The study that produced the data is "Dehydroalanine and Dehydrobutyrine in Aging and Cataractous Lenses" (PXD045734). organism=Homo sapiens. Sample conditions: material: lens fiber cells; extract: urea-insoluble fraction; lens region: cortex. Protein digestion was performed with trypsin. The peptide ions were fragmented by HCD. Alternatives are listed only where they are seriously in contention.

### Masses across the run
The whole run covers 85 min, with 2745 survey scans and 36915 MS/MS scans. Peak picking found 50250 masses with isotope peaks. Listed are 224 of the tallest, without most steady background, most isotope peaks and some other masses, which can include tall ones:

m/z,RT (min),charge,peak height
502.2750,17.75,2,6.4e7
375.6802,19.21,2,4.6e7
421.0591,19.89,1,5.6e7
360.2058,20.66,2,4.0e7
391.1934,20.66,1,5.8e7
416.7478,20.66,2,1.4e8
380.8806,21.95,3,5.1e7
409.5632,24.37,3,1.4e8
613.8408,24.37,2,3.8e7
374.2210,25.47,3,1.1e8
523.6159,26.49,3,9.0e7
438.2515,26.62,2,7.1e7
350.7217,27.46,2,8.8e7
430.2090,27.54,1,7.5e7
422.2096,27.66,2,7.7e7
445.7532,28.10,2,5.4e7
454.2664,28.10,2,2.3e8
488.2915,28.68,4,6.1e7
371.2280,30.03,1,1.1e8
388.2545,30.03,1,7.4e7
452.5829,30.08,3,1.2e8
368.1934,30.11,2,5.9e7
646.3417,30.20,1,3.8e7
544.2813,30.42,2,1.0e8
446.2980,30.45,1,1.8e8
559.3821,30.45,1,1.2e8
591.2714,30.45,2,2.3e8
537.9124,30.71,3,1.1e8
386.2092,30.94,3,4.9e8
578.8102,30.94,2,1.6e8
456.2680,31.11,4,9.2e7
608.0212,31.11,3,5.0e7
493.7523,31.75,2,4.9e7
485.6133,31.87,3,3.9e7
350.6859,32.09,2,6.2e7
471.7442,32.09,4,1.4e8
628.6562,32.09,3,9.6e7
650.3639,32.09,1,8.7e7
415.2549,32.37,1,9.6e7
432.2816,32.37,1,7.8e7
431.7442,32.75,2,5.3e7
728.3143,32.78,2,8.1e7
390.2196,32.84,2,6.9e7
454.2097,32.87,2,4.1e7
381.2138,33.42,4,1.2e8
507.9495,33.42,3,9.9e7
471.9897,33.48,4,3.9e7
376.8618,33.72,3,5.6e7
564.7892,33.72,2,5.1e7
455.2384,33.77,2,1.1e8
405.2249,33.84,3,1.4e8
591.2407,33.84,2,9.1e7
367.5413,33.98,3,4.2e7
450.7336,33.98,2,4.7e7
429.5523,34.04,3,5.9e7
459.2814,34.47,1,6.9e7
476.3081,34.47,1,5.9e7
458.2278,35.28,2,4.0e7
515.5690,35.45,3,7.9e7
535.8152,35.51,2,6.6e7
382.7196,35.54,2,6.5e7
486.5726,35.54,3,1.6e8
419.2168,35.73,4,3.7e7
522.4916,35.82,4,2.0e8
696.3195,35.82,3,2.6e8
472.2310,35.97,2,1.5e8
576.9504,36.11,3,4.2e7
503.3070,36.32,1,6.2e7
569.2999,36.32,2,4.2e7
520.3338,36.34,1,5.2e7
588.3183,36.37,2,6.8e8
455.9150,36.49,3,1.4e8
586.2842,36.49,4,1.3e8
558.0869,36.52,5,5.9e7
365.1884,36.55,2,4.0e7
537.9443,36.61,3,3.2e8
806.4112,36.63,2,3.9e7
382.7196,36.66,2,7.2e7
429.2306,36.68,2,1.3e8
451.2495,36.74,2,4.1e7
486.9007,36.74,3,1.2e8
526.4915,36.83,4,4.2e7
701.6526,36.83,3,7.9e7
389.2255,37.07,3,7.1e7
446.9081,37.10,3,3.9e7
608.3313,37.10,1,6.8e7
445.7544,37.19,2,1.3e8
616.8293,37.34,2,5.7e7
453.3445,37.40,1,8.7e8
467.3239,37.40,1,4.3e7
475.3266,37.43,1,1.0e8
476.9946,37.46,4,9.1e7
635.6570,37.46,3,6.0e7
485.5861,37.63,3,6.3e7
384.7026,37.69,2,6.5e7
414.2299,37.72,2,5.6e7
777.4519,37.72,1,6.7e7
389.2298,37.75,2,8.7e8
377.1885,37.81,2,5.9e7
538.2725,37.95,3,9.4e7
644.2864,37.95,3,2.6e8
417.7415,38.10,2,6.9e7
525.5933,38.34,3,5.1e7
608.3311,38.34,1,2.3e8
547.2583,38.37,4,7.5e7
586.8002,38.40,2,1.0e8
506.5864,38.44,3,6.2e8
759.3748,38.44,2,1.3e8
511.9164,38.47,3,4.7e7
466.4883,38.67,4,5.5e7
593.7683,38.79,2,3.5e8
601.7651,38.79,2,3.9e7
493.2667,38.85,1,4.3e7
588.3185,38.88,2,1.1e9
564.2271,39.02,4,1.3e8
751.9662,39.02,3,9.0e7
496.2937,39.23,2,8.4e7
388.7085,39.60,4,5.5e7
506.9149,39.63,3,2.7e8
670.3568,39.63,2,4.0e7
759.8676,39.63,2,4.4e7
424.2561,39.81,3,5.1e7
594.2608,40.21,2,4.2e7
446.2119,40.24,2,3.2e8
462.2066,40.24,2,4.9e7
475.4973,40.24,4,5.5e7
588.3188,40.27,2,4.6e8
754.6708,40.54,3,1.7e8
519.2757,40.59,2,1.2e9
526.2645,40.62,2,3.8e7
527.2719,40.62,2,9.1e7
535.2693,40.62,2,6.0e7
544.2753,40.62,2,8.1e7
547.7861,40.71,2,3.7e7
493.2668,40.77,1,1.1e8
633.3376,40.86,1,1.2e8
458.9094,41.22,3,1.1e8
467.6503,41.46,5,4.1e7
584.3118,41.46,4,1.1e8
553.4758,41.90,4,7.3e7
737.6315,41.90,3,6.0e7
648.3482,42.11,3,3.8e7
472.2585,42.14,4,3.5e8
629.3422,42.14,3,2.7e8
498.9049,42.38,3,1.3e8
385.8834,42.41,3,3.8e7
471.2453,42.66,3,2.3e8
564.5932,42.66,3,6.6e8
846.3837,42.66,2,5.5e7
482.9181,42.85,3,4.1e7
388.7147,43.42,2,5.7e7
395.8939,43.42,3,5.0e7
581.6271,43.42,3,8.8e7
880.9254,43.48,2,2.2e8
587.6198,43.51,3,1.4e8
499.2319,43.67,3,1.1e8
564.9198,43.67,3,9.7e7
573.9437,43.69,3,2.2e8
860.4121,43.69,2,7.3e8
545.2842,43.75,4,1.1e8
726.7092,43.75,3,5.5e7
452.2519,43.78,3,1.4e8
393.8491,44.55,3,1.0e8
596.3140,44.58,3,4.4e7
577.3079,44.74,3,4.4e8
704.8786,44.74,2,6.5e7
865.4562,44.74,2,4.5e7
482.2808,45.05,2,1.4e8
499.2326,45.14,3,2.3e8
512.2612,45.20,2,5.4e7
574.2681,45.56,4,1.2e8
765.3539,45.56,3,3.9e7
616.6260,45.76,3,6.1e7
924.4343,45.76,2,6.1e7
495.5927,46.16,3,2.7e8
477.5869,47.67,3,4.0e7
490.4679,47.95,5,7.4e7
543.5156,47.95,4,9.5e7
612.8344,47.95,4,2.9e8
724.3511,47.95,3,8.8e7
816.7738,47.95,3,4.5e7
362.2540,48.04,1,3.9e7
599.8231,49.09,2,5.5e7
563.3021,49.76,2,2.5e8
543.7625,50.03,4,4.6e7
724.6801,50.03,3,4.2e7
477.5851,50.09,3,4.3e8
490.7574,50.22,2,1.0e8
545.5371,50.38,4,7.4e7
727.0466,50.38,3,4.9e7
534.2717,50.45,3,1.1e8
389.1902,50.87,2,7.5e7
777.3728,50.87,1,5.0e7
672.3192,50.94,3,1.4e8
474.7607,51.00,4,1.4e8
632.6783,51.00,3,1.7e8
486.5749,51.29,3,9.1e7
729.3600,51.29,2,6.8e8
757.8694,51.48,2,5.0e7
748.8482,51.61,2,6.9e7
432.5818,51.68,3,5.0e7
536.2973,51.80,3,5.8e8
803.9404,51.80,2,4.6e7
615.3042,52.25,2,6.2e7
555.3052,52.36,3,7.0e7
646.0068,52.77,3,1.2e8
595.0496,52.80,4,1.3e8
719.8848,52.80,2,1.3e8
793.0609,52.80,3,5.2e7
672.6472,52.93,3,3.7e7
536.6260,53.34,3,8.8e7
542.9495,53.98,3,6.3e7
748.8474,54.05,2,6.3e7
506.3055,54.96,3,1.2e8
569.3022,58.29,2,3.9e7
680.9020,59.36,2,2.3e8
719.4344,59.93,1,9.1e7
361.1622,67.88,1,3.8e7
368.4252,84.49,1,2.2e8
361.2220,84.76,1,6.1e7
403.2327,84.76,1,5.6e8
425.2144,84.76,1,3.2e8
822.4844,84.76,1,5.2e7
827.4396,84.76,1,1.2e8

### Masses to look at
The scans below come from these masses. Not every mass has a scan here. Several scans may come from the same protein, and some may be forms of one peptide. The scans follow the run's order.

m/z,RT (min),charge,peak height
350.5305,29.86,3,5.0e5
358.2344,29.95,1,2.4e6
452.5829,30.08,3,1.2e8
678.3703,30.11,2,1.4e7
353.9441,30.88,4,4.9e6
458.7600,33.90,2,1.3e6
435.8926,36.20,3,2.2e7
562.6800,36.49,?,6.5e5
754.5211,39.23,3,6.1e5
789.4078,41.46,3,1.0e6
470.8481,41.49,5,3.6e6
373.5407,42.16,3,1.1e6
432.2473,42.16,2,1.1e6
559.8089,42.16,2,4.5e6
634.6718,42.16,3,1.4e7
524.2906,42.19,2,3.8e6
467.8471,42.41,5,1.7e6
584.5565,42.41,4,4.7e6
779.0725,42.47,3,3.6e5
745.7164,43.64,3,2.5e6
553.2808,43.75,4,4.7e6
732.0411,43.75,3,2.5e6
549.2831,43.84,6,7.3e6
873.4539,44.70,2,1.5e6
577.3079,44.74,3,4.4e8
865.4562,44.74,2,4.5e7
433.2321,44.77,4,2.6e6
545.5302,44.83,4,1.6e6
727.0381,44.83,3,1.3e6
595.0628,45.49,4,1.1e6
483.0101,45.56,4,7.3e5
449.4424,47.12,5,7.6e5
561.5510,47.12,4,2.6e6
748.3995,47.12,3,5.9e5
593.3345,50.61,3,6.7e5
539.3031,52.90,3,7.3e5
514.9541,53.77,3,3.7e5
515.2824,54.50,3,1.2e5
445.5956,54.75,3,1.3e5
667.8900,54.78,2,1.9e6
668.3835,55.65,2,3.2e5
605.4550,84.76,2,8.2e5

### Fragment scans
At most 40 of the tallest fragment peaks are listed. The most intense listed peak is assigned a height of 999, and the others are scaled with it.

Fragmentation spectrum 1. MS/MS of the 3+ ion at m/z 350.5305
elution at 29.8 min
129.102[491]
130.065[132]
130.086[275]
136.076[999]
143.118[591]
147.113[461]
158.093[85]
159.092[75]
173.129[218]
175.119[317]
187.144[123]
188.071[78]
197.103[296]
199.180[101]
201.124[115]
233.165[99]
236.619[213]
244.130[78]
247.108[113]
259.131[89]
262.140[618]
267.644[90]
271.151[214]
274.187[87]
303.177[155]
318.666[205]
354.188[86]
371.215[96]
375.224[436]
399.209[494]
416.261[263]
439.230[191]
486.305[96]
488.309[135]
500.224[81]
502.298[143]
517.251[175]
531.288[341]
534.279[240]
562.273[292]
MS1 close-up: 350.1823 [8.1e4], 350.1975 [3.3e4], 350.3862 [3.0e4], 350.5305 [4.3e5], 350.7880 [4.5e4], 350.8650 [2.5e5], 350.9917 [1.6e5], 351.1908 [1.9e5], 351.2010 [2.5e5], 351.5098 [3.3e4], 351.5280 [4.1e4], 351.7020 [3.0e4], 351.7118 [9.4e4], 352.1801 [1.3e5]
Assignments: {"y_1-H2O+": 129.102, "y_1-NH3+": 130.086, "imm(Y)": 136.076, "y_1+": 147.113, "y_2-H2O+": 244.130, "y_2+": 262.140, "b_2+": 271.151, "a_3+": 371.215, "y_3+": 375.224, "b_3+": 399.209, "y_4+": 488.309, "a_4+": 534.279, "b_4+": 562.273}
Leading candidate: [Carbamidomethyl]-GRQYLLDK (prob. 0.70)

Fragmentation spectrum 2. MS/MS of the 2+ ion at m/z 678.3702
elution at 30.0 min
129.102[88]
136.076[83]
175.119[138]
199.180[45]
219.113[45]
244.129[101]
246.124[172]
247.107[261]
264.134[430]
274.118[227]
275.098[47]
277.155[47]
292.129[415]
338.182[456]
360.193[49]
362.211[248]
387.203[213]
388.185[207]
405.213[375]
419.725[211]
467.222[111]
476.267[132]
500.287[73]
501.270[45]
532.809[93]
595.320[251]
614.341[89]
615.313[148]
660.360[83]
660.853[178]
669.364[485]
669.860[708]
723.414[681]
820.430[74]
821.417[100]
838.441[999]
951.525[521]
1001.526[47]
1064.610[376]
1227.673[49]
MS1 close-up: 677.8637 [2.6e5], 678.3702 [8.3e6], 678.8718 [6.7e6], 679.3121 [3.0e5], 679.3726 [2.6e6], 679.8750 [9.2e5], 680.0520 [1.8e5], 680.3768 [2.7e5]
Assignments: {"imm(Y)": 136.076, "y_1+": 175.119, "int DK": 244.129, "a_2+": 264.134, "b_2-H2O+": 274.118, "int YL": 277.155, "b_2+": 292.129, "y_2+": 338.182, "y_5++": 362.211, "b_3-H2O+": 387.203, "b_3-NH3+": 388.185, "b_3+": 405.213, "y_6++": 419.725, "y_3+": 467.222, "y_7++": 476.267, "b_4-H2O+": 500.287, "b_4-NH3+": 501.270, "y_8++": 532.809, "y_4+": 595.320, "y_9++": 614.341, "b_5-H2O+": 615.313, "parent-H2O++": 669.364, "parent-NH3++": 669.860, "y_5+": 723.414, "y_6-H2O+": 820.430, "y_6-NH3+": 821.417, "y_6+": 838.441, "y_7+": 951.525, "b_8-NH3+": 1001.526, "y_8+": 1064.610, "y_9+": 1227.673}
Leading candidate: QYLLDKKEYR (prob. 0.99)

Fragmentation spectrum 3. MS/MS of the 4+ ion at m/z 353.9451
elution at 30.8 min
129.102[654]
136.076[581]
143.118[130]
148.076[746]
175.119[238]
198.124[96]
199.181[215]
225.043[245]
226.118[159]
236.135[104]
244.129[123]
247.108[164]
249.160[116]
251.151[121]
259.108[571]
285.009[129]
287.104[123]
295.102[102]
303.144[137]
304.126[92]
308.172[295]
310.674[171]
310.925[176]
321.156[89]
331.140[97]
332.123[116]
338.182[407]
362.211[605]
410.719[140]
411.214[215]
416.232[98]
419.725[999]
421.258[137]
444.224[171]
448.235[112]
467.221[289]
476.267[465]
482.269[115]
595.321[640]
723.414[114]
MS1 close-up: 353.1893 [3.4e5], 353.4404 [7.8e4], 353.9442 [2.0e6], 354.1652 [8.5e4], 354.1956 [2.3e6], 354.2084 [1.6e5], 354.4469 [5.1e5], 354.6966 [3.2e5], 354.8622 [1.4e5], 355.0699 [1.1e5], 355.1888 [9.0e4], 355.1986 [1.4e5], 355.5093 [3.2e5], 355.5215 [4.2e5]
Relative to scan 2, this peptide measures about 57.03 Da heavier. Recurring here: scan 2's y_1+, y_2+, y_3+, y_4+, y_5+, y_5++, y_6++ and y_7++.
Assignments: {"imm(Y)": 136.076, "y_1+": 175.119, "int DK": 244.129, "a_2+": 321.156, "b_2-H2O+": 331.140, "b_2-NH3+": 332.123, "y_2+": 338.182, "y_5++": 362.211, "y_6-H2O++": 410.719, "y_6-NH3++": 411.214, "y_6++": 419.725, "b_3-H2O+": 444.224, "y_3+": 467.221, "y_7++": 476.267, "y_4+": 595.321, "y_5+": 723.414}
Leading candidate: [Carbamidomethyl]-QYLLDKKEYR (prob. 0.50)

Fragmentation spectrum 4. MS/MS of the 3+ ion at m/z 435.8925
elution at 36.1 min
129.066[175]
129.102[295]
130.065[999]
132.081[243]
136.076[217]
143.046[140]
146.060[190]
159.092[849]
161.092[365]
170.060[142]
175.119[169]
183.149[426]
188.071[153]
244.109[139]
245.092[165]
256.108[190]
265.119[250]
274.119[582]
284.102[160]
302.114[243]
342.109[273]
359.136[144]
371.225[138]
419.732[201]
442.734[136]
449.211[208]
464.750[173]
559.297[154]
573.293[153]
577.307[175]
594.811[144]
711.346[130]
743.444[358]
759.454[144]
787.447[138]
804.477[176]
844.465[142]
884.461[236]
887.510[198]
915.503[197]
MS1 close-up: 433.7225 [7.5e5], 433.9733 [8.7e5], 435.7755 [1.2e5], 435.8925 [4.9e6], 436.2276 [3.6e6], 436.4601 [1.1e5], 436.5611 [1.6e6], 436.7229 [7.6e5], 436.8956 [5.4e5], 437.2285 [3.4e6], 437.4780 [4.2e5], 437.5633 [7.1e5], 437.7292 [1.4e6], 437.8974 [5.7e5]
Assignments: {"imm(Y)": 136.076, "imm(W)": 159.092, "y_2+": 161.092, "a_2+": 265.119, "int DWG": 359.136, "b_7-H2O++": 442.734, "b_3+": 449.211, "b_4-H2O+": 559.297, "b_9++": 573.293, "b_4+": 577.307, "y_7-H2O+": 711.346, "a_6+": 759.454, "b_6+": 787.447, "b_7-H2O+": 884.461}
Leading candidate: EYRKPIDWGAA (prob. 0.70)

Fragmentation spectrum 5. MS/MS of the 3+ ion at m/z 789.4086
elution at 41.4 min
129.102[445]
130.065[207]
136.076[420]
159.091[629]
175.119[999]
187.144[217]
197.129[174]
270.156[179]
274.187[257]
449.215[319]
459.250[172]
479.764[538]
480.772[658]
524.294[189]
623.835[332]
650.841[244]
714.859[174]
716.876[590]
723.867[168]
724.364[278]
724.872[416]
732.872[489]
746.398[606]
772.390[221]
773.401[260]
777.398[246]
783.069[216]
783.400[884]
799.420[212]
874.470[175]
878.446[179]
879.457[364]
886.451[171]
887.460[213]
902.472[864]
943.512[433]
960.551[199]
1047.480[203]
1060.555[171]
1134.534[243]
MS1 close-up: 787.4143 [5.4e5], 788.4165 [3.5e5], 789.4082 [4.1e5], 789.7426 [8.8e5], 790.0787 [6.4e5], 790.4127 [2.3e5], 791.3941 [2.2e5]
Assignments: {"imm(Y)": 136.076, "imm(W)": 159.091, "y_1+": 175.119, "b_3+": 449.215, "y_8++": 480.772, "y_9++": 524.294, "y_12++": 623.835, "y_13-H2O++": 723.867, "y_13-NH3++": 724.364, "y_13-NH3++ 13C": 724.872, "y_13++": 732.872, "parent-H2O+++": 783.400, "y_16-H2O++": 886.451, "b_7+": 902.472, "y_8-NH3+": 943.512, "y_8+": 960.551}
Leading candidate: EYRKPIDW[Dioxidation]GAASPAVQSFRR (prob. 0.40)

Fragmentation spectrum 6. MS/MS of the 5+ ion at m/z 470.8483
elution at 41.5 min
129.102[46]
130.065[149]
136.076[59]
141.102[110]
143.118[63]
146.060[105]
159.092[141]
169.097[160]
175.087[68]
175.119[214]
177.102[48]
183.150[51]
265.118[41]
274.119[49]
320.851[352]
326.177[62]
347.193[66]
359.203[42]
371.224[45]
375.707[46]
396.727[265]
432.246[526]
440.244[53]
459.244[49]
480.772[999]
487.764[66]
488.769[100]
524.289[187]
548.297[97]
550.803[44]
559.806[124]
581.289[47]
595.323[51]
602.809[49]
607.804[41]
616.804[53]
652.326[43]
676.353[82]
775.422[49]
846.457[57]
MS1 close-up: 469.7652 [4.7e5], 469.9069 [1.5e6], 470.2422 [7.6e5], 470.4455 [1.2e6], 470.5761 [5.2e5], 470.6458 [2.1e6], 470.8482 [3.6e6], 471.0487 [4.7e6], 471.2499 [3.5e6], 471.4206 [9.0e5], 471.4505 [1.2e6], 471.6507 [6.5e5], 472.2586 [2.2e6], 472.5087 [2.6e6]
Assignments: {"imm(Y)": 136.076, "int PA-CO": 141.102, "imm(W)": 159.092, "int PA": 169.097, "y_1+": 175.119, "a_2+": 265.118, "y_8+++": 320.851, "y_5++": 347.193, "y_6++": 396.727, "y_7++": 432.246, "y_8++": 480.772, "y_9++": 524.289, "y_4-NH3+": 548.297, "y_10-H2O++": 550.803, "y_10++": 559.806, "b_9++": 581.289, "y_11++": 595.323, "b_10-H2O++": 607.804, "b_10++": 616.804, "b_11++": 652.326, "y_5-NH3+": 676.353, "y_6-NH3+": 775.422, "y_7-NH3+": 846.457}
Leading candidate: EYRKP[Oxidation]IDWGAASPAVQSFRR (prob. 0.20); else EYRKPIDW[Oxidation]GAASPAVQSFRR (prob. 0.15)

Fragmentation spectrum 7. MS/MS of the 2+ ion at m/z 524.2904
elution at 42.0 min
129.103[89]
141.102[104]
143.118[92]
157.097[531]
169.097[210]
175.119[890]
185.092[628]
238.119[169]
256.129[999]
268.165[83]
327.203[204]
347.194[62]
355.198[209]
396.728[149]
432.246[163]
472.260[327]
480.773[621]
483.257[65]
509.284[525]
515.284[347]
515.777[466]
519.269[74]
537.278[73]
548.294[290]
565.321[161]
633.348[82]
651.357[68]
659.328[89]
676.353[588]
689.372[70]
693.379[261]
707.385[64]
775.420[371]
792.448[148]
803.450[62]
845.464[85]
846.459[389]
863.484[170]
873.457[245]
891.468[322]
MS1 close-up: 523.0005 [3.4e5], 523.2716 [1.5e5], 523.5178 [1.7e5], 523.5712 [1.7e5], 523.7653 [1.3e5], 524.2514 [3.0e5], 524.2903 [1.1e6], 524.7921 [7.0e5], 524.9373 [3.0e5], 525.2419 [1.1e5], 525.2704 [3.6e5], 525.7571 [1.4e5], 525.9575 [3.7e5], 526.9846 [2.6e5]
Assignments: {"int PA-CO": 141.102, "a_2+": 157.097, "int PA": 169.097, "y_1+": 175.119, "b_2+": 185.092, "b_3-H2O+": 238.119, "b_3+": 256.129, "int PAV": 268.165, "a_4+": 327.203, "y_5++": 347.194, "b_4+": 355.198, "y_6++": 396.728, "y_7++": 432.246, "y_8-NH3++": 472.260, "y_8++": 480.773, "b_5+": 483.257, "parent-H2O++": 515.284, "parent-NH3++": 515.777, "int QSFR": 519.269, "y_4-NH3+": 548.294, "y_4+": 565.321, "y_5-NH3+": 676.353, "y_5+": 693.379, "y_6-NH3+": 775.420, "y_6+": 792.448, "a_8+": 845.464, "y_7-NH3+": 846.459, "y_7+": 863.484, "b_8+": 873.457}
Leading candidate: SPAVQSFRR (prob. 0.99)

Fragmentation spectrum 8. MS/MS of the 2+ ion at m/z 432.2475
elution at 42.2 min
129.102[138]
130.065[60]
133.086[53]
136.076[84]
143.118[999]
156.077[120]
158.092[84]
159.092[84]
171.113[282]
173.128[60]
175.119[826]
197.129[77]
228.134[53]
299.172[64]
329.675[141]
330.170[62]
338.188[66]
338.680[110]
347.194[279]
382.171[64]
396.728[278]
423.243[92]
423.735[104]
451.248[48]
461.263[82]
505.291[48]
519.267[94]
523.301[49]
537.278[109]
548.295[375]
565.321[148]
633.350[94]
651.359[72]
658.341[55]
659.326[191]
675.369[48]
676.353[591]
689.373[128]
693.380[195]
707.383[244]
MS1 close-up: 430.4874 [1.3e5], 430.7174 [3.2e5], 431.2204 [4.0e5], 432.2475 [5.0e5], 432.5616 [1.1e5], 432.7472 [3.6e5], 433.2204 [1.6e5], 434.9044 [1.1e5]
Against scan 7, this peptide measures about 184.09 Da lighter. The two peak together, so the shorter may have broken off the longer in the ion source. Shared peaks include scan 7's y_1+, y_4+, y_5+, y_5++ and y_6++. Shifted by that mass: that scan's b_4+ to 171.113 (b_2+ here), b_5+ to 299.172 (b_3+ here), b_8+ to 689.373 (b_6+ here).
Assignments: {"a_2+": 143.118, "y_1-NH3+": 158.092, "b_2+": 171.113, "y_1+": 175.119, "int VQ": 228.134, "b_3+": 299.172, "y_5-H2O++": 338.188, "y_5-NH3++": 338.680, "y_5++": 347.194, "y_6++": 396.728, "parent-H2O++": 423.243, "parent-NH3++": 423.735, "y_3-NH3+": 461.263, "int QSFR": 519.267, "y_4-NH3+": 548.295, "y_4+": 565.321, "y_5-H2O+": 675.369, "y_5-NH3+": 676.353, "b_6+": 689.373, "y_5+": 693.380}
Leading candidate: AVQSFRR (prob. 0.95)

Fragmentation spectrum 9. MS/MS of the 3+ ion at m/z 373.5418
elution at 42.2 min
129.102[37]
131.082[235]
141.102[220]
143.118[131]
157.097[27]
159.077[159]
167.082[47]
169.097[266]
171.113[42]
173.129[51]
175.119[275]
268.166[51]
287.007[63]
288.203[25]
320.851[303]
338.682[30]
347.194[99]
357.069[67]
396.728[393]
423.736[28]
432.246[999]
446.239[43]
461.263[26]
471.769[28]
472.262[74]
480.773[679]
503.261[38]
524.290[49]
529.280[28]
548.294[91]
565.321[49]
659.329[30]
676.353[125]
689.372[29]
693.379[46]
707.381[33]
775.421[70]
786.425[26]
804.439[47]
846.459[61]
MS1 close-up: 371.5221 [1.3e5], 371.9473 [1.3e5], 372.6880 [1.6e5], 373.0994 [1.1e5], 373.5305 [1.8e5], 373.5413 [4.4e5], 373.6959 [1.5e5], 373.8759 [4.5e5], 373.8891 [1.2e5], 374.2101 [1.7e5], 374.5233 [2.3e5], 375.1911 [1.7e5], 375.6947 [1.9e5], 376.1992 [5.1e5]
Relative to scan 7, the neutral mass is about 71.04 Da heavier. The two peak together, so the shorter may have broken off the longer in the ion source. Shared peaks include scan 7's y_1+, y_4+, y_5+, y_5++, y_6++, y_7++ and y_8++.
Assignments: {"a_2+": 131.082, "int PA-CO": 141.102, "int AV-CO": 143.118, "b_2+": 159.077, "int PA": 169.097, "int AV": 171.113, "y_1+": 175.119, "int PAV": 268.166, "y_8+++": 320.851, "y_5-NH3++": 338.682, "y_5++": 347.194, "y_6++": 396.728, "y_7-NH3++": 423.736, "y_7++": 432.246, "y_3-NH3+": 461.263, "y_8-H2O++": 471.769, "y_8-NH3++": 472.262, "y_8++": 480.773, "y_9++": 524.290, "y_4-NH3+": 548.294, "y_4+": 565.321, "y_5-NH3+": 676.353, "y_5+": 693.379, "y_6-NH3+": 775.421, "y_7-NH3+": 846.459}
Leading candidate: ASPAVQSFRR (prob. 0.99)

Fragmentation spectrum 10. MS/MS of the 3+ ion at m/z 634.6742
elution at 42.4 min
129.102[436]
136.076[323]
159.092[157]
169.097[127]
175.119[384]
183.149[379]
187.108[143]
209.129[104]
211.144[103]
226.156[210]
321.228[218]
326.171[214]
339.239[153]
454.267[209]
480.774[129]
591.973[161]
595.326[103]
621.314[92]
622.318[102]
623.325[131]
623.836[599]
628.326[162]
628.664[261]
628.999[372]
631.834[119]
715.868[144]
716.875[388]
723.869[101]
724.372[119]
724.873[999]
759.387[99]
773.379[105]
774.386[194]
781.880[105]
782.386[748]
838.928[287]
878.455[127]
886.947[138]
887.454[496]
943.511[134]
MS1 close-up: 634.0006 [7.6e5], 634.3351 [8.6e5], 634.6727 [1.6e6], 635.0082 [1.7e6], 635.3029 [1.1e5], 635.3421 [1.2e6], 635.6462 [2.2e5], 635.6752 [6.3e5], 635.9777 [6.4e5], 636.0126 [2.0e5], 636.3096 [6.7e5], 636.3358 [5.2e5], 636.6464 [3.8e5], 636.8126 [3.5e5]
Assignments: {"imm(W)": 159.092, "int PA": 169.097, "y_1+": 175.119, "int PI-CO": 183.149, "b_2-NH3+": 209.129, "int PI": 211.144, "b_2+": 226.156, "b_3-H2O+": 321.228, "int PID": 326.171, "b_3+": 339.239, "b_4+": 454.267, "y_8++": 480.774, "y_16+++": 591.973, "y_11++": 595.326, "y_12++": 623.836, "parent-H2O+++": 628.664, "parent-NH3+++": 628.999, "y_13-H2O++": 715.868, "y_13++": 724.873, "y_14-H2O++": 773.379, "y_14++": 782.386, "y_15++": 838.928, "y_16-H2O++": 878.455, "y_16++": 887.454, "y_8-NH3+": 943.511}
Leading candidate: KPIDW[Oxidation]GAASPAVQSFRR (prob. 0.75)

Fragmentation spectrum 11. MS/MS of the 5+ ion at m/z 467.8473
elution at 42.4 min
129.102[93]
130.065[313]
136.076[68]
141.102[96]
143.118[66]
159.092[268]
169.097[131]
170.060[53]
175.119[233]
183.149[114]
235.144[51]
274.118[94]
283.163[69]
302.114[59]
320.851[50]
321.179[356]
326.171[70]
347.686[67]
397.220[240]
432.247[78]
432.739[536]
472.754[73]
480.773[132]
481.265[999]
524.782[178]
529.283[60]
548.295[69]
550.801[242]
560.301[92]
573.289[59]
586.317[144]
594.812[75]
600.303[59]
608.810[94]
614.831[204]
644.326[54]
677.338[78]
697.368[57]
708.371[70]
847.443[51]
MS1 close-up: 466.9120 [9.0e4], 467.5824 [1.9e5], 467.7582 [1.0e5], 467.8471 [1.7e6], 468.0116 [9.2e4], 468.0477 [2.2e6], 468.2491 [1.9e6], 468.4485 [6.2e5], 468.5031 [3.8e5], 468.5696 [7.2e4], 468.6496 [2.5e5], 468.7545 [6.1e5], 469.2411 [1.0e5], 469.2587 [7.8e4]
Assignments: {"imm(Y)": 136.076, "int PA-CO": 141.102, "imm(W)": 159.092, "int PA": 169.097, "y_1+": 175.119, "int DW-CO": 274.118, "y_4++": 283.163, "int DW": 302.114, "y_8+++": 321.179, "int PID": 326.171, "y_5++": 347.686, "y_6++": 397.220, "y_7++": 432.739, "y_8-NH3++": 472.754, "y_8++": 481.265, "y_9++": 524.782, "y_4-NH3+": 548.295, "y_10++": 560.301, "b_9++": 573.289, "b_10++": 608.810, "b_11++": 644.326, "y_5-NH3+": 677.338, "y_7-NH3+": 847.443}
Leading candidate: EYRKPIDWGAASPAVQ[Deamidated]SFRR (prob. 0.90)

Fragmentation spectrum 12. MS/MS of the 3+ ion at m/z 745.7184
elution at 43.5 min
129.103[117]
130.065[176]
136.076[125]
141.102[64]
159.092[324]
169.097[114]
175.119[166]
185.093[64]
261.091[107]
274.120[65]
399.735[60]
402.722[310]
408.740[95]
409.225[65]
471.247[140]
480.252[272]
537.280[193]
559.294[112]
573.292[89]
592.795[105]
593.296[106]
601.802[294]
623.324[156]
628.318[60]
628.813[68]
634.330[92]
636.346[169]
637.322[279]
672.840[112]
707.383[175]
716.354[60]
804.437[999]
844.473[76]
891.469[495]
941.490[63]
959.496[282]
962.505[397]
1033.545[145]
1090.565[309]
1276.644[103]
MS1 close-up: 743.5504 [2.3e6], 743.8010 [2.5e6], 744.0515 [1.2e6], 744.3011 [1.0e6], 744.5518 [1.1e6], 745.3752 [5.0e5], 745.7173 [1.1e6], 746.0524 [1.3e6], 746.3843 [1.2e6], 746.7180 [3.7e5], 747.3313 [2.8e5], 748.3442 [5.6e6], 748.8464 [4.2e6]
Assignments: {"imm(Y)": 136.076, "int PA-CO": 141.102, "imm(W)": 159.092, "int PA": 169.097, "y_1+": 175.119, "int SP": 185.093, "y_7++": 402.722, "b_7-H2O++": 471.247, "b_7++": 480.252, "y_4+": 537.280, "b_8++": 573.292, "b_9-H2O++": 592.795, "b_9-H2O++ 13C": 593.296, "b_9++": 601.802, "b_10-H2O++": 628.318, "b_10-NH3++": 628.813, "b_4+": 634.330, "y_5+": 636.346, "b_10++": 637.322, "b_11++": 672.840, "y_6+": 707.383, "b_12++": 716.354, "y_7+": 804.437, "b_6+": 844.473, "y_8+": 891.469, "b_7-H2O+": 941.490, "b_7+": 959.496, "y_9+": 962.505, "y_10+": 1033.545, "y_11+": 1090.565, "y_12+": 1276.644}
Leading candidate: [Carbamidomethyl]-EYRKPIDWGAASPAVQSFR (prob. 0.40); else EYRK[Carbamidomethyl]PIDWGAASPAVQSFR (prob. 0.25); else E[Carbamidomethyl]YRKPIDWGAASPAVQSFR (prob. 0.05)

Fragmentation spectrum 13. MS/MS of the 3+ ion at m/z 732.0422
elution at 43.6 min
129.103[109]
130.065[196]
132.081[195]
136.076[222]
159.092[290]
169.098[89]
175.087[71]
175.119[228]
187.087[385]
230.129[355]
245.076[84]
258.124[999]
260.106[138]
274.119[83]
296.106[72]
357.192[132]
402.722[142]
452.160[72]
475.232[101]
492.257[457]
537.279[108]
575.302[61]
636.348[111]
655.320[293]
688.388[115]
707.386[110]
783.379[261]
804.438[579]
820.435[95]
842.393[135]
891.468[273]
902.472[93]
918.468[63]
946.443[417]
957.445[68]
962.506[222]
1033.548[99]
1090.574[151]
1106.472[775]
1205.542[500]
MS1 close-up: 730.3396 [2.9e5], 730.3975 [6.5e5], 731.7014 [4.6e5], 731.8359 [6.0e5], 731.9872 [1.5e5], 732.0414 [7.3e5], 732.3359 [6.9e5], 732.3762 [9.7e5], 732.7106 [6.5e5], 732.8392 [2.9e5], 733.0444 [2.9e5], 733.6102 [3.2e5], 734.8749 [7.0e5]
Assignments: {"imm(Y)": 136.076, "imm(W)": 159.092, "y_1+": 175.119, "y_7++": 402.722, "y_4+": 537.279, "y_5+": 636.348, "y_6+": 707.386, "y_7+": 804.438, "y_8+": 891.468, "b_7+": 918.468, "y_9+": 962.506, "y_10+": 1033.548, "y_11+": 1090.574}
Leading candidate: EYRKP[Oxidation]IDWGAASPAVQSFR (prob. 0.40); else EYRKPIDW[Oxidation]GAASPAVQSFR (prob. 0.30)

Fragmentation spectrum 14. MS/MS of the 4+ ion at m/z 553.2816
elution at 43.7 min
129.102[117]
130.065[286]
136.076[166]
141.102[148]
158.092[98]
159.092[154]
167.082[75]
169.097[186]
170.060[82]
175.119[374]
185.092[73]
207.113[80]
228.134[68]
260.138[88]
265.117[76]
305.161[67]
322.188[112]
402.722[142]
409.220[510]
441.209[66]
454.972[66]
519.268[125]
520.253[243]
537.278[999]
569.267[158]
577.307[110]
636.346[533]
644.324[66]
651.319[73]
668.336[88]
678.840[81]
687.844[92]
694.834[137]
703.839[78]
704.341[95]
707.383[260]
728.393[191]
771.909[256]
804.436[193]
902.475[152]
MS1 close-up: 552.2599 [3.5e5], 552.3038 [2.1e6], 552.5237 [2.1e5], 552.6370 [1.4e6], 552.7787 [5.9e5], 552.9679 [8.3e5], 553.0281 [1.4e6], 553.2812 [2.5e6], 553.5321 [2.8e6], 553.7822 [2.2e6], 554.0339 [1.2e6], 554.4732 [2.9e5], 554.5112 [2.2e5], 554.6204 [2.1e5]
Assignments: {"imm(Y)": 136.076, "int PA-CO": 141.102, "y_1-NH3+": 158.092, "imm(W)": 159.092, "int SP-H2O": 167.082, "int PA": 169.097, "y_1+": 175.119, "int SP": 185.092, "int VQ": 228.134, "y_4-H2O++": 260.138, "a_2+": 265.117, "y_2-NH3+": 305.161, "y_2+": 322.188, "y_7++": 402.722, "y_3+": 409.220, "y_4-H2O+": 519.268, "y_4-NH3+": 520.253, "y_4+": 537.278, "b_4+": 577.307, "y_5+": 636.346, "b_11-H2O++": 651.319, "b_12-H2O++": 694.834, "b_12++": 703.839, "b_12++ 13C": 704.341, "y_6+": 707.383, "y_7+": 804.436, "b_7+": 902.475}
Leading candidate: EYRKPIDW[Dioxidation]GAASPAVQSFR (prob. 0.75)

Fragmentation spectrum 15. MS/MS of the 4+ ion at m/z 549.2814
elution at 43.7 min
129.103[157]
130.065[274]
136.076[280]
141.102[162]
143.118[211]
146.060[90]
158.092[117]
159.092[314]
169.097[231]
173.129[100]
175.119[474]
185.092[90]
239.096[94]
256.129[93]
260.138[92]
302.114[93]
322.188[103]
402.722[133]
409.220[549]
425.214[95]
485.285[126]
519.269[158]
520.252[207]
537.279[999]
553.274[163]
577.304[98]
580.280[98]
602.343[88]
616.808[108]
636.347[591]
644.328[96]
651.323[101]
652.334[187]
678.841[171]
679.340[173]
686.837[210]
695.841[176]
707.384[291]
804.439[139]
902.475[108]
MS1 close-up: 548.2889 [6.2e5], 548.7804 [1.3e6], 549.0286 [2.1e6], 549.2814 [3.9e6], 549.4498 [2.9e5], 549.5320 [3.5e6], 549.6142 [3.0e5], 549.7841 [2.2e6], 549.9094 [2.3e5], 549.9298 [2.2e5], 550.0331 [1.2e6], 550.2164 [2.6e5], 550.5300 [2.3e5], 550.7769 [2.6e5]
Assignments: {"imm(Y)": 136.076, "int PA-CO": 141.102, "y_1-NH3+": 158.092, "imm(W)": 159.092, "int PA": 169.097, "y_1+": 175.119, "int SP": 185.092, "int ASP": 256.129, "y_4-H2O++": 260.138, "y_2+": 322.188, "y_7++": 402.722, "y_3+": 409.220, "y_4-H2O+": 519.269, "y_4+": 537.279, "b_4+": 577.304, "b_10++": 616.808, "y_5+": 636.347, "b_12-H2O++": 686.837, "b_12++": 695.841, "y_6+": 707.384, "y_7+": 804.439, "b_7+": 902.475}
Leading candidate: EYRKPIDW[Oxidation]GAASPAVQSFR (prob. 0.65); else EYRKP[Oxidation]IDWGAASPAVQSFR (prob. 0.05)

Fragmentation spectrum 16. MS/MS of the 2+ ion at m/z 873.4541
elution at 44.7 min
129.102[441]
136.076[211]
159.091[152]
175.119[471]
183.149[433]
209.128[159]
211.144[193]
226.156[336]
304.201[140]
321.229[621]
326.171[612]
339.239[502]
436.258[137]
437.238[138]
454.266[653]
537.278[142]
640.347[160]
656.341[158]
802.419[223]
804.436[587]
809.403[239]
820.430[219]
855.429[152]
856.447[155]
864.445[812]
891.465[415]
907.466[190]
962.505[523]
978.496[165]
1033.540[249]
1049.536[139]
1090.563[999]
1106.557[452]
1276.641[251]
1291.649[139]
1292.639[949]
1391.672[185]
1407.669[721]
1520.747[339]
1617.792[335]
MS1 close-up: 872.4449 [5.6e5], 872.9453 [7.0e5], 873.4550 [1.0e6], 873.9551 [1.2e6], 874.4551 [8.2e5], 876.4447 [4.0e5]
Assignments: {"imm(W)": 159.091, "y_1+": 175.119, "int PI-CO": 183.149, "b_2-NH3+": 209.128, "int PI": 211.144, "b_2+": 226.156, "b_3-H2O+": 321.229, "int PID": 326.171, "b_3+": 339.239, "b_4-H2O+": 436.258, "b_4-NH3+": 437.238, "b_4+": 454.266, "y_4+": 537.278, "b_5+": 656.341, "y_7+": 804.436, "y_15++": 809.403, "b_8+": 855.429, "parent-H2O++": 864.445, "y_8+": 891.465, "y_9+": 962.505, "y_10+": 1033.540, "y_11+": 1090.563, "y_12+": 1292.639, "y_13+": 1407.669, "y_14+": 1520.747, "y_15+": 1617.792}
Leading candidate: KPIDW[Oxidation]GAASPAVQSFR (prob. 0.70)

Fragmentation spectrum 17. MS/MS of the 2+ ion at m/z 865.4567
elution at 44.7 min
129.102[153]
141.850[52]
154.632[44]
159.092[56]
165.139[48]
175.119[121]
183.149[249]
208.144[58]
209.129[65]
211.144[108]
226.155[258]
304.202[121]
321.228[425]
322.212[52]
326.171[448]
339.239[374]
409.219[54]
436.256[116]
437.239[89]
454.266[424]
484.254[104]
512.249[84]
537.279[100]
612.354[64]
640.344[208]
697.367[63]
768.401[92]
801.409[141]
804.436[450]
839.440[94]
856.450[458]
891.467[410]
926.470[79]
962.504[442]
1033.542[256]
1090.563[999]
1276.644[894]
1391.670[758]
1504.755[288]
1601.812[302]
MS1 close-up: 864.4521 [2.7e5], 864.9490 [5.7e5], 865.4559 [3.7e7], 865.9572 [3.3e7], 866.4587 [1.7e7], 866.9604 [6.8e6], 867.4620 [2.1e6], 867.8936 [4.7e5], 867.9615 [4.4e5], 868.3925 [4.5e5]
Assignments: {"imm(W)": 159.092, "y_1+": 175.119, "int PI-CO": 183.149, "b_2-H2O+": 208.144, "b_2-NH3+": 209.129, "int PI": 211.144, "b_2+": 226.155, "b_3-H2O+": 321.228, "b_3-NH3+": 322.212, "int PID": 326.171, "b_3+": 339.239, "y_3+": 409.219, "b_4-H2O+": 436.256, "b_4-NH3+": 437.239, "b_4+": 454.266, "int PIDW": 512.249, "y_4+": 537.279, "a_5+": 612.354, "b_5+": 640.344, "b_6+": 697.367, "b_7+": 768.401, "y_15++": 801.409, "y_7+": 804.436, "b_8+": 839.440, "parent-H2O++": 856.450, "y_8+": 891.467, "b_9+": 926.470, "y_9+": 962.504, "y_10+": 1033.542, "y_11+": 1090.563, "y_12+": 1276.644, "y_13+": 1391.670, "y_14+": 1504.755, "y_15+": 1601.812}
Leading candidate: KPIDWGAASPAVQSFR (prob. 0.99)

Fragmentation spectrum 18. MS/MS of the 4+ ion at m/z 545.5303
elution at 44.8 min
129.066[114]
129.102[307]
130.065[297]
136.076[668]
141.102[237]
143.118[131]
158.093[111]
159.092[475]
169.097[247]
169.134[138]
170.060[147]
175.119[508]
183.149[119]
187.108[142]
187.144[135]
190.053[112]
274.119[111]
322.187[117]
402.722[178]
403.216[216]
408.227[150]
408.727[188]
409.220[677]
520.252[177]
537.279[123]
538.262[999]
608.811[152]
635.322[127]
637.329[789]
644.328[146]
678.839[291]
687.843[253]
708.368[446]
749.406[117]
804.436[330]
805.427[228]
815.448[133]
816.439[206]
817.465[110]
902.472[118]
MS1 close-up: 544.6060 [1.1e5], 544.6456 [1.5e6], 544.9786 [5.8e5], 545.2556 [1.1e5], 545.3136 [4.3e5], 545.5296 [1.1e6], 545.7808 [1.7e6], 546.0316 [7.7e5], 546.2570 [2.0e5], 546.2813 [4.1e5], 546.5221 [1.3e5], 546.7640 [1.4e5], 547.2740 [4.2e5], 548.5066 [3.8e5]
Relative to scan 11, this peptide measures about 156.11 Da lighter. The peaks in common include that scan's b_10++, b_11++ and y_1+. Shifted by that mass, divided by the ion's charge: that scan's y_8++ to 403.216 (y_7++ here).
Assignments: {"int GA": 129.066, "imm(Y)": 136.076, "int PA-CO": 141.102, "y_1-NH3+": 158.093, "imm(W)": 159.092, "int PA": 169.097, "y_1+": 175.119, "y_2+": 322.187, "y_7++": 403.216, "y_3+": 409.220, "y_4-H2O+": 520.252, "y_11-H2O++": 537.279, "y_4+": 538.262, "b_10++": 608.811, "b_11-H2O++": 635.322, "y_5+": 637.329, "b_11++": 644.328, "b_12-H2O++": 678.839, "b_12++": 687.843, "y_6+": 708.368, "y_7+": 805.427, "b_7+": 902.472}
Leading candidate: EYRKPIDWGAASPAVQ[Deamidated]SFR (prob. 0.98)

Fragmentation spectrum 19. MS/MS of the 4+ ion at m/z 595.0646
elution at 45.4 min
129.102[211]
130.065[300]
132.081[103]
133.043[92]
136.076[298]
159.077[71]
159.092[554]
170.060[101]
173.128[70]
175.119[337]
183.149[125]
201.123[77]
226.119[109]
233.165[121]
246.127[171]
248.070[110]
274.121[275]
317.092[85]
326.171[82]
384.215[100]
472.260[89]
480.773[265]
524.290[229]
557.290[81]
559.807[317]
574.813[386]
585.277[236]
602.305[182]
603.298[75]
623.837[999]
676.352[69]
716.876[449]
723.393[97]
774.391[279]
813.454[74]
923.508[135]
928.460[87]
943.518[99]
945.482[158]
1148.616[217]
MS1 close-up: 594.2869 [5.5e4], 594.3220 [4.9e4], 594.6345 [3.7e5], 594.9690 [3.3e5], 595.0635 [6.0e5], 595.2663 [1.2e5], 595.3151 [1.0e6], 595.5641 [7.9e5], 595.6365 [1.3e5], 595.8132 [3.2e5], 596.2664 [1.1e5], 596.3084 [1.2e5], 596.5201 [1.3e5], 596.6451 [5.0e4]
Assignments: {"imm(Y)": 136.076, "int AS": 159.077, "imm(W)": 159.092, "y_1+": 175.119, "int PID": 326.171, "y_8-NH3++": 472.260, "y_8++": 480.773, "y_9++": 524.290, "y_10++": 559.807, "b_4-H2O+": 602.305, "y_12++": 623.837, "y_5-NH3+": 676.352, "y_13++": 716.876, "y_14++": 774.391, "b_7-NH3+": 928.460, "y_8-NH3+": 943.518, "b_7+": 945.482}
Leading candidate: EYRK[Carbamyl]PIDWGAASPAVQSFRR (prob. 0.35)

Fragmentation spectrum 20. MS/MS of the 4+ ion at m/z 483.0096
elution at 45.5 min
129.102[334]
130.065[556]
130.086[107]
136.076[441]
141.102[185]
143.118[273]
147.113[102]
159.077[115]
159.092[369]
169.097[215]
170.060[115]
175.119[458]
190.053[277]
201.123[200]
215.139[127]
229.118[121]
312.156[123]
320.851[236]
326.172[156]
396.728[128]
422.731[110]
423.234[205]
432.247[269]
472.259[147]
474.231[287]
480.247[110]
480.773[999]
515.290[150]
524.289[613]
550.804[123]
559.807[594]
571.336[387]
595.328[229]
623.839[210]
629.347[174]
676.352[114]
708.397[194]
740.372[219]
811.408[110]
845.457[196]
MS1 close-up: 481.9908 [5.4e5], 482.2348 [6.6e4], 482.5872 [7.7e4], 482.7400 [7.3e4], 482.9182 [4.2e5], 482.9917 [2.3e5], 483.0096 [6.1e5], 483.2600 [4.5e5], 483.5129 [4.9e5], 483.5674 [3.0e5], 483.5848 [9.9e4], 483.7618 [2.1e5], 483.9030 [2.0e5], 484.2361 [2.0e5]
Assignments: {"int PA-CO": 141.102, "int AS": 159.077, "imm(W)": 159.092, "int PA": 169.097, "y_1+": 175.119, "int ID-CO": 201.123, "int ID": 229.118, "y_8+++": 320.851, "int PID": 326.172, "y_6++": 396.728, "y_7++": 432.247, "y_8-NH3++": 472.259, "b_4-NH3+": 480.247, "y_8++": 480.773, "y_9++": 524.289, "y_10-H2O++": 550.804, "y_10++": 559.807, "y_11++": 595.328, "y_12++": 623.839, "y_5-NH3+": 676.352, "b_6+": 740.372, "b_7+": 811.408}
Leading candidate: [Carbamyl]-KPIDWGAASPAVQSFRR (prob. 0.45); else K[Carbamyl]PIDWGAASPAVQSFRR (prob. 0.10)

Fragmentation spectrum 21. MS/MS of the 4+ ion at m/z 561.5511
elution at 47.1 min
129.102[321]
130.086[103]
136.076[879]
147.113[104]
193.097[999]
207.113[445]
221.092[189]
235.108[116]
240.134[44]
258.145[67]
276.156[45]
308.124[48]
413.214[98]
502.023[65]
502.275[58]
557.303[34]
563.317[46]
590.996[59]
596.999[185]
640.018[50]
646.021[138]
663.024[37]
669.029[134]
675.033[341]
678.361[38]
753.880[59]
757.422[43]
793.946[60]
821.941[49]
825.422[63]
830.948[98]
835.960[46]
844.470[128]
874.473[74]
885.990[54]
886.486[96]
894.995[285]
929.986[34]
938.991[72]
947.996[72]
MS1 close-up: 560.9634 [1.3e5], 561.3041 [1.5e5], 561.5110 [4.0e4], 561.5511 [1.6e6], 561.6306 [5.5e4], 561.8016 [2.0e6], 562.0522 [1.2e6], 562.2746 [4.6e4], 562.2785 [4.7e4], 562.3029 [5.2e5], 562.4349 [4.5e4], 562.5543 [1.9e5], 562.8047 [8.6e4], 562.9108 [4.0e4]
Assignments: {"y_1-H2O+": 129.102, "y_1-NH3+": 130.086, "imm(Y)": 136.076, "y_1+": 147.113, "a_2+": 193.097, "int SF-CO": 207.113, "b_2+": 221.092, "int SF": 235.108, "y_2-H2O+": 258.145, "y_2+": 276.156, "b_3+": 308.124, "y_14+++": 563.317, "y_15+++": 596.999, "y_16+++": 646.021, "y_17+++": 675.033, "y_13++": 793.946, "y_14-NH3++": 835.960, "y_14++": 844.470, "y_15-H2O++": 885.990, "y_15-NH3++": 886.486, "y_15++": 894.995}
Leading candidate: GYSFTTTAEREIVRDIKEK (prob. 0.90)

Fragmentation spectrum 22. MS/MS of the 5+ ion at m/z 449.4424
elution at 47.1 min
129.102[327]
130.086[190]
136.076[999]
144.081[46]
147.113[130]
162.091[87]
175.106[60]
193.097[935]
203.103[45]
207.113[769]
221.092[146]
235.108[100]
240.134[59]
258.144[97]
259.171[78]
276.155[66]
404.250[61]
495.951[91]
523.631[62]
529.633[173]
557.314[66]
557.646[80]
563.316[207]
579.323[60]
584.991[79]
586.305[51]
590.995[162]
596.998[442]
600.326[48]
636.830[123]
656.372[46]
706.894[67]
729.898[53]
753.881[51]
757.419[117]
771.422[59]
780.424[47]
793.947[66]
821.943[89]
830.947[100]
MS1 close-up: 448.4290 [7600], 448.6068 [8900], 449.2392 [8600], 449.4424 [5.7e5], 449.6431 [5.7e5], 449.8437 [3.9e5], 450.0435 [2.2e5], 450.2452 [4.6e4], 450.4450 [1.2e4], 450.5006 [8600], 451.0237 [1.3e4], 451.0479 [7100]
Same neutral mass as scan 21, in a different charge state and at about the same time. Shared peaks include that scan's b_2+, y_1+, y_2+, y_13++, y_14+++ and y_15+++.
Assignments: {"y_1-H2O+": 129.102, "y_1-NH3+": 130.086, "imm(Y)": 136.076, "y_1+": 147.113, "int TT-CO": 175.106, "a_2+": 193.097, "int TT": 203.103, "int SF-CO": 207.113, "b_2+": 221.092, "int SF": 235.108, "y_2-H2O+": 258.144, "y_4++": 259.171, "y_2+": 276.155, "y_3+": 404.250, "y_12+++": 495.951, "y_13+++": 529.633, "y_14+++": 563.316, "y_15+++": 596.998, "y_13++": 793.947}
Leading candidate: GYSFTTTAEREIVRDIKEK (prob. 0.99)

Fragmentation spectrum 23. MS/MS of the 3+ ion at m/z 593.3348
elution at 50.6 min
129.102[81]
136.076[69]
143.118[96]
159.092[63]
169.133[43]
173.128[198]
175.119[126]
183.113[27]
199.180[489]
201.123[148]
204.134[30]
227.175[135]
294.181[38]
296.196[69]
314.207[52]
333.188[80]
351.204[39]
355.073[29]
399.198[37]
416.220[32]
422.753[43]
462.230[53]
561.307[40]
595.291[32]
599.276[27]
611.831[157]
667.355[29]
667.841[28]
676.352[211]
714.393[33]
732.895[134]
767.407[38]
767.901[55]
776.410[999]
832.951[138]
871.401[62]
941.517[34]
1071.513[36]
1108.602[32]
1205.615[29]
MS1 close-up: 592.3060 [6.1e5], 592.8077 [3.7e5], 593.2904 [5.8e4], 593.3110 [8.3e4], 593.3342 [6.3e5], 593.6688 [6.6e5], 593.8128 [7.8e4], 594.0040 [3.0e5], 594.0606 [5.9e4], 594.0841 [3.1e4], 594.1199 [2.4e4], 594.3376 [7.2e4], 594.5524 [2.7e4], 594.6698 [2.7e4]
Assignments: {"imm(Y)": 136.076, "int IS-CO": 173.128, "y_1+": 175.119, "int IS-H2O": 183.113, "a_2+": 199.180, "int IS": 201.123, "b_2+": 227.175, "b_3-H2O+": 296.196, "b_3+": 314.207, "y_3+": 333.188, "y_7++": 422.753, "y_4+": 462.230, "y_9++": 561.307, "y_10++": 611.831, "y_11-NH3++": 667.841, "y_11++": 676.352, "y_6-NH3+": 714.393, "y_12++": 732.895, "y_13-H2O++": 767.407, "y_13-NH3++": 767.901, "y_13++": 776.410, "y_14++": 832.951, "y_8-NH3+": 941.517}
Leading candidate: IISLETYNLLREGTR (prob. 0.99)

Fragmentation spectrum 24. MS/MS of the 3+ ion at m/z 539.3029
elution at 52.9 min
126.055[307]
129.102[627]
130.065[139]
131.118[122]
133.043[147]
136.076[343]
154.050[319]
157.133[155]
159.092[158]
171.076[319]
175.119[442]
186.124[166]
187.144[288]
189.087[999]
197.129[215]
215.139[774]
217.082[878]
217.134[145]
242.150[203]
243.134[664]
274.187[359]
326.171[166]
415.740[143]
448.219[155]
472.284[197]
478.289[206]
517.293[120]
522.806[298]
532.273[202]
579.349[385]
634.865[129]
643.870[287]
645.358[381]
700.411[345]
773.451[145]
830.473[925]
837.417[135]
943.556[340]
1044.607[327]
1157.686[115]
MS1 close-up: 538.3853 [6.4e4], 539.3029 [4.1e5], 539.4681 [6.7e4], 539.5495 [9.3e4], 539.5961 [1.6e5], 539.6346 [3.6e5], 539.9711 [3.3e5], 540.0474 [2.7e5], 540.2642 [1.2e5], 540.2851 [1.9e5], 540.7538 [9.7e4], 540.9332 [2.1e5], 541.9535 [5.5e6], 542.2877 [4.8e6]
Assignments: {"y_1+": 175.119, "int GK": 186.124, "int LT-CO": 187.144, "a_2+": 189.087, "int LT-H2O": 197.129, "int LT": 215.139, "b_2+": 217.082, "int EL": 243.134, "y_2+": 274.187, "y_7++": 415.740, "y_8++": 472.284, "y_9++": 522.806, "y_4+": 532.273, "y_10++": 579.349, "y_11-H2O++": 634.865, "y_11++": 643.870, "y_5+": 645.358, "y_12++": 700.411, "y_6+": 773.451, "y_7+": 830.473, "y_8+": 943.556, "y_9+": 1044.607, "y_10+": 1157.686}
Leading candidate: SELELTLGKLEQ[Deamidated]VR (prob. 0.98)

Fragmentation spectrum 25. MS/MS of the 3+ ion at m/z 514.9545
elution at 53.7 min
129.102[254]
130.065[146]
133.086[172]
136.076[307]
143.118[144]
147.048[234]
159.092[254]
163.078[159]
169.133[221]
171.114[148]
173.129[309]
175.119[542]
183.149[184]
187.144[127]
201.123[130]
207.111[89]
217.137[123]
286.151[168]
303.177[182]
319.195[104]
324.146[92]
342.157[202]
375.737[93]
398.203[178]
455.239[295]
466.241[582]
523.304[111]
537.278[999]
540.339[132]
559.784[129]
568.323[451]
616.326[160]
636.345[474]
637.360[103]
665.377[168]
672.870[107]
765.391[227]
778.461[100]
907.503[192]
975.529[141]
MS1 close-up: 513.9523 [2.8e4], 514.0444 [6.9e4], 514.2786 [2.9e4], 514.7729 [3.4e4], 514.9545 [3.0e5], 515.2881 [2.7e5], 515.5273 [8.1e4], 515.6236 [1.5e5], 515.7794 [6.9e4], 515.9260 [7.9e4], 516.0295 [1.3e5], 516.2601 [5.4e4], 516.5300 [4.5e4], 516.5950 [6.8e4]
Assignments: {"imm(Y)": 136.076, "a_2+": 143.118, "b_2+": 171.114, "y_1+": 175.119, "y_2-NH3+": 286.151, "y_2+": 303.177, "int GFH": 342.157, "b_4+": 455.239, "y_3+": 466.241, "y_4+": 537.278, "b_5+": 568.323, "y_5+": 636.345, "b_6+": 665.377, "y_6+": 765.391, "b_7+": 778.461, "b_8+": 907.503, "y_8+": 975.529}
Leading candidate: LGFHLPLEVAYQR (prob. 0.99)

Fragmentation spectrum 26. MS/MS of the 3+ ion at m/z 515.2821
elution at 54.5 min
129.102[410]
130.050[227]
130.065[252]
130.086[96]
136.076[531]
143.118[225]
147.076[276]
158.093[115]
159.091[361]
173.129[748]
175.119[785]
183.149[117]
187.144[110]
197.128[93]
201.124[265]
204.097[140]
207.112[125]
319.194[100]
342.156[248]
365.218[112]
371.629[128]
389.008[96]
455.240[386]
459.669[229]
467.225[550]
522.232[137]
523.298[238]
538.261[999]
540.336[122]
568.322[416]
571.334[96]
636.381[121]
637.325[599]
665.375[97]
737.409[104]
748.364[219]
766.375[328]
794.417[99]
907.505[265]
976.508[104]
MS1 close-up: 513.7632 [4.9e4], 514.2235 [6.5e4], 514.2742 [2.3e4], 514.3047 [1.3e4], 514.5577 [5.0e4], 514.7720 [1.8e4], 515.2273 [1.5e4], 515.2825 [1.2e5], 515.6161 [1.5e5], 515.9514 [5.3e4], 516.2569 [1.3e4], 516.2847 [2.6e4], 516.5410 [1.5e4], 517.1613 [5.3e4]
Compared with scan 25, the neutral mass is about 0.98 Da heavier. The peaks in common include that scan's b_4+, b_5+, b_6+, b_8+ and y_1+. Moved by the same mass: scan 25's y_3+ to 467.225, y_4+ to 538.261, y_5+ to 637.325, y_6+ to 766.375, y_8+ to 976.508.
Assignments: {"imm(Y)": 136.076, "a_2+": 143.118, "y_1-NH3+": 158.093, "y_1+": 175.119, "int GFH": 342.156, "b_4+": 455.240, "y_3+": 467.225, "y_4+": 538.261, "b_5+": 568.322, "y_5+": 637.325, "b_6+": 665.375, "y_6-H2O+": 748.364, "y_6+": 766.375, "b_8+": 907.505, "y_8+": 976.508}
Leading candidate: LGFHLPLEVAYQ[Deamidated]R (prob. 0.98)

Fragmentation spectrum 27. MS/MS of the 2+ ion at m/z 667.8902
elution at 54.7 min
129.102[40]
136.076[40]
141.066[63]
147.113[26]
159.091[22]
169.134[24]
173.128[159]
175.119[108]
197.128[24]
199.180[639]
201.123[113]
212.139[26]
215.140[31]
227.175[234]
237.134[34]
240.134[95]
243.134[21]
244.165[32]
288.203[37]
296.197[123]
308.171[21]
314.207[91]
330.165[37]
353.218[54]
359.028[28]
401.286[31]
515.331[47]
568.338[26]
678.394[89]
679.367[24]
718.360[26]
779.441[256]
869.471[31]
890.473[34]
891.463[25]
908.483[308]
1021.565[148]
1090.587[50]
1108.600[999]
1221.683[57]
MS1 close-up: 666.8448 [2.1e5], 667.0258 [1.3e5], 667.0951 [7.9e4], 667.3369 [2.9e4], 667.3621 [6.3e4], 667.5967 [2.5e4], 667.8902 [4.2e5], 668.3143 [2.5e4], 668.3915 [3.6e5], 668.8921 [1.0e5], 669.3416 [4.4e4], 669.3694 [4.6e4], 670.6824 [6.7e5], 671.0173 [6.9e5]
Relative to scan 23, the neutral mass is about 443.22 Da lighter. The peaks in common include scan 23's b_2+, b_3+ and y_1+.
Assignments: {"imm(Y)": 136.076, "int IS-CO": 173.128, "y_1+": 175.119, "a_2+": 199.180, "int IS": 201.123, "int LE-CO": 215.140, "b_2+": 227.175, "int LE": 243.134, "y_2+": 288.203, "b_3-H2O+": 296.197, "b_3+": 314.207, "int SLE": 330.165, "y_3+": 401.286, "y_4+": 515.331, "y_5+": 678.394, "y_6+": 779.441, "y_7-H2O+": 890.473, "y_7-NH3+": 891.463, "y_7+": 908.483, "y_8+": 1021.565, "y_9-H2O+": 1090.587, "y_9+": 1108.600, "y_10+": 1221.683}
Leading candidate: IISLETYNLLR (prob. 0.99)

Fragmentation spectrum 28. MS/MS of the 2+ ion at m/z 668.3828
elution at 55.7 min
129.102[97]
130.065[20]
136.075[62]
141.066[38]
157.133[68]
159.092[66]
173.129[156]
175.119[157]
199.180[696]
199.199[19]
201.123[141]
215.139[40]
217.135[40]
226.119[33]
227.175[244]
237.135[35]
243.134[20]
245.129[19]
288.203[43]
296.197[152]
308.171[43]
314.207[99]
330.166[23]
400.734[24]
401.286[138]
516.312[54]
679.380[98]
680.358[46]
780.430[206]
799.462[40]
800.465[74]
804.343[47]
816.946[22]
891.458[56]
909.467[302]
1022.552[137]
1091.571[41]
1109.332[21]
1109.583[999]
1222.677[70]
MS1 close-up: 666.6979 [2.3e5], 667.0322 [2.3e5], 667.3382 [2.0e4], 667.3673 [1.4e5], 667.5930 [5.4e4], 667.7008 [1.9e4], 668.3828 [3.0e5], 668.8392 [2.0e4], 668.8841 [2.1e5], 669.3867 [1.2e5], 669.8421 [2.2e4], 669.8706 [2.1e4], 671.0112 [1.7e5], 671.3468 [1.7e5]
Against scan 27, the neutral mass is about 0.99 Da heavier. Shared peaks include scan 27's b_2+, b_3+, y_1+, y_2+ and y_3+. Moved by the same mass: that scan's y_4+ to 516.312, y_5+ to 679.380, y_6+ to 780.430, y_7+ to 909.467, y_8+ to 1022.552.
Assignments: {"imm(Y)": 136.075, "int IS-CO": 173.129, "y_1+": 175.119, "a_2+": 199.180, "int IS": 201.123, "int LE-CO": 215.139, "b_2+": 227.175, "int LE": 243.134, "y_2+": 288.203, "b_3-H2O+": 296.197, "b_3+": 314.207, "int SLE": 330.166, "y_3+": 401.286, "y_4+": 516.312, "y_5+": 679.380, "y_6+": 780.430, "y_7-H2O+": 891.458, "y_7+": 909.467, "y_8+": 1022.552, "y_9-H2O+": 1091.571, "y_9+": 1109.583, "y_10+": 1222.677}
Leading candidate: IISLETYN[Deamidated]LLR (prob. 0.99)

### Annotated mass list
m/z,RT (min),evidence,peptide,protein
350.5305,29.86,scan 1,[Carbamidomethyl]-GRQYLLDK (uncertain),"CRYGS, if the peptide is right"
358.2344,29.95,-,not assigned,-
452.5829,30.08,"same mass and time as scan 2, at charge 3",QYLLDKKEYR,CRYGS
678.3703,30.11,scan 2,QYLLDKKEYR,CRYGS
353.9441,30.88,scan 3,[Carbamidomethyl]-QYLLDKKEYR (uncertain),"CRYGS, if the peptide is right"
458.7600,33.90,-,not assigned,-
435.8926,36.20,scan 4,EYRKPIDWGAA (uncertain),"CRYGS, if the peptide is right"
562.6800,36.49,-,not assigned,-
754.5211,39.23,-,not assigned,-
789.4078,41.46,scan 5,EYRKPIDW[Dioxidation]GAASPAVQSFRR (only a guess),"CRYGS, if the peptide is right"
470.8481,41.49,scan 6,EYRKP[Oxidation]IDWGAASPAVQSFRR (only a guess),"CRYGS, if the peptide is right"
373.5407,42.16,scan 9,ASPAVQSFRR,CRYGS
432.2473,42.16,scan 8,AVQSFRR,CRYGS
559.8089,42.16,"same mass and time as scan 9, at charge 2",ASPAVQSFRR,CRYGS
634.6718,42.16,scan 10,KPIDW[Oxidation]GAASPAVQSFRR (uncertain),"CRYGS, if the peptide is right"
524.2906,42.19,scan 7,SPAVQSFRR,CRYGS
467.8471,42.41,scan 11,EYRKPIDWGAASPAVQ[Deamidated]SFRR,CRYGS
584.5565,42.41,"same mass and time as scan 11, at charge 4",EYRKPIDWGAASPAVQ[Deamidated]SFRR,CRYGS
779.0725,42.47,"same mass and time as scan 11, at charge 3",EYRKPIDWGAASPAVQ[Deamidated]SFRR,CRYGS
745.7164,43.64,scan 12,[Carbamidomethyl]-EYRKPIDWGAASPAVQSFR (only a guess),"CRYGS, if the peptide is right"
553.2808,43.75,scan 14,EYRKPIDW[Dioxidation]GAASPAVQSFR (uncertain),"CRYGS, if the peptide is right"
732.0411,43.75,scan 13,EYRKP[Oxidation]IDWGAASPAVQSFR (only a guess),"CRYGS, if the peptide is right"
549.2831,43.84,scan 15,EYRKPIDW[Oxidation]GAASPAVQSFR (uncertain),"CRYGS, if the peptide is right"
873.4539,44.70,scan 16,KPIDW[Oxidation]GAASPAVQSFR (uncertain),"CRYGS, if the peptide is right"
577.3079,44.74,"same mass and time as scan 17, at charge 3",KPIDWGAASPAVQSFR,CRYGS
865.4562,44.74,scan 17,KPIDWGAASPAVQSFR,CRYGS
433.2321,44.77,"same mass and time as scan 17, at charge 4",KPIDWGAASPAVQSFR,CRYGS
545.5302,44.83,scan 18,EYRKPIDWGAASPAVQ[Deamidated]SFR,CRYGS
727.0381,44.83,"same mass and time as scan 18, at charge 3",EYRKPIDWGAASPAVQ[Deamidated]SFR,CRYGS
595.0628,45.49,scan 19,EYRK[Carbamyl]PIDWGAASPAVQSFRR (only a guess),"CRYGS, if the peptide is right"
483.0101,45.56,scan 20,[Carbamyl]-KPIDWGAASPAVQSFRR (only a guess),"CRYGS, if the peptide is right"
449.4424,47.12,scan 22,GYSFTTTAEREIVRDIKEK,ACTG1 (or a close relative)
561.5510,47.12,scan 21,GYSFTTTAEREIVRDIKEK,ACTG1 (or a close relative)
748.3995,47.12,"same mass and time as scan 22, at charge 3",GYSFTTTAEREIVRDIKEK,ACTG1 (or a close relative)
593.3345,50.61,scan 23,IISLETYNLLREGTR,PLEC
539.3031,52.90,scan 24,SELELTLGKLEQ[Deamidated]VR,PLEC
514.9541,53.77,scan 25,LGFHLPLEVAYQR,PLEC
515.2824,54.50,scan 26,LGFHLPLEVAYQ[Deamidated]R,PLEC
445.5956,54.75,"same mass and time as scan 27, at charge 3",IISLETYNLLR,PLEC
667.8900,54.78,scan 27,IISLETYNLLR,PLEC
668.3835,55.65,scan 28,IISLETYN[Deamidated]LLR,PLEC
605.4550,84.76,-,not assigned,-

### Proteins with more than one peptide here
- Scans 2, 7, 8, 9, 11, 17 and 18: 7 peptides of Gamma-crystallin S (CRYGS, P22914). These scans cover residues 149-175 of its 178 residues. Scans 1, 3, 4, 5, 6, 10, 12, 13, 14, 15, 16, 19 and 20 may belong here too.
- Scans 23, 24, 25, 26, 27 and 28: 4 peptides of Plectin (PLEC, Q15149). These scans cover residues 1202-1215, 3794-3808 and 3951-3963 of its 4684 residues.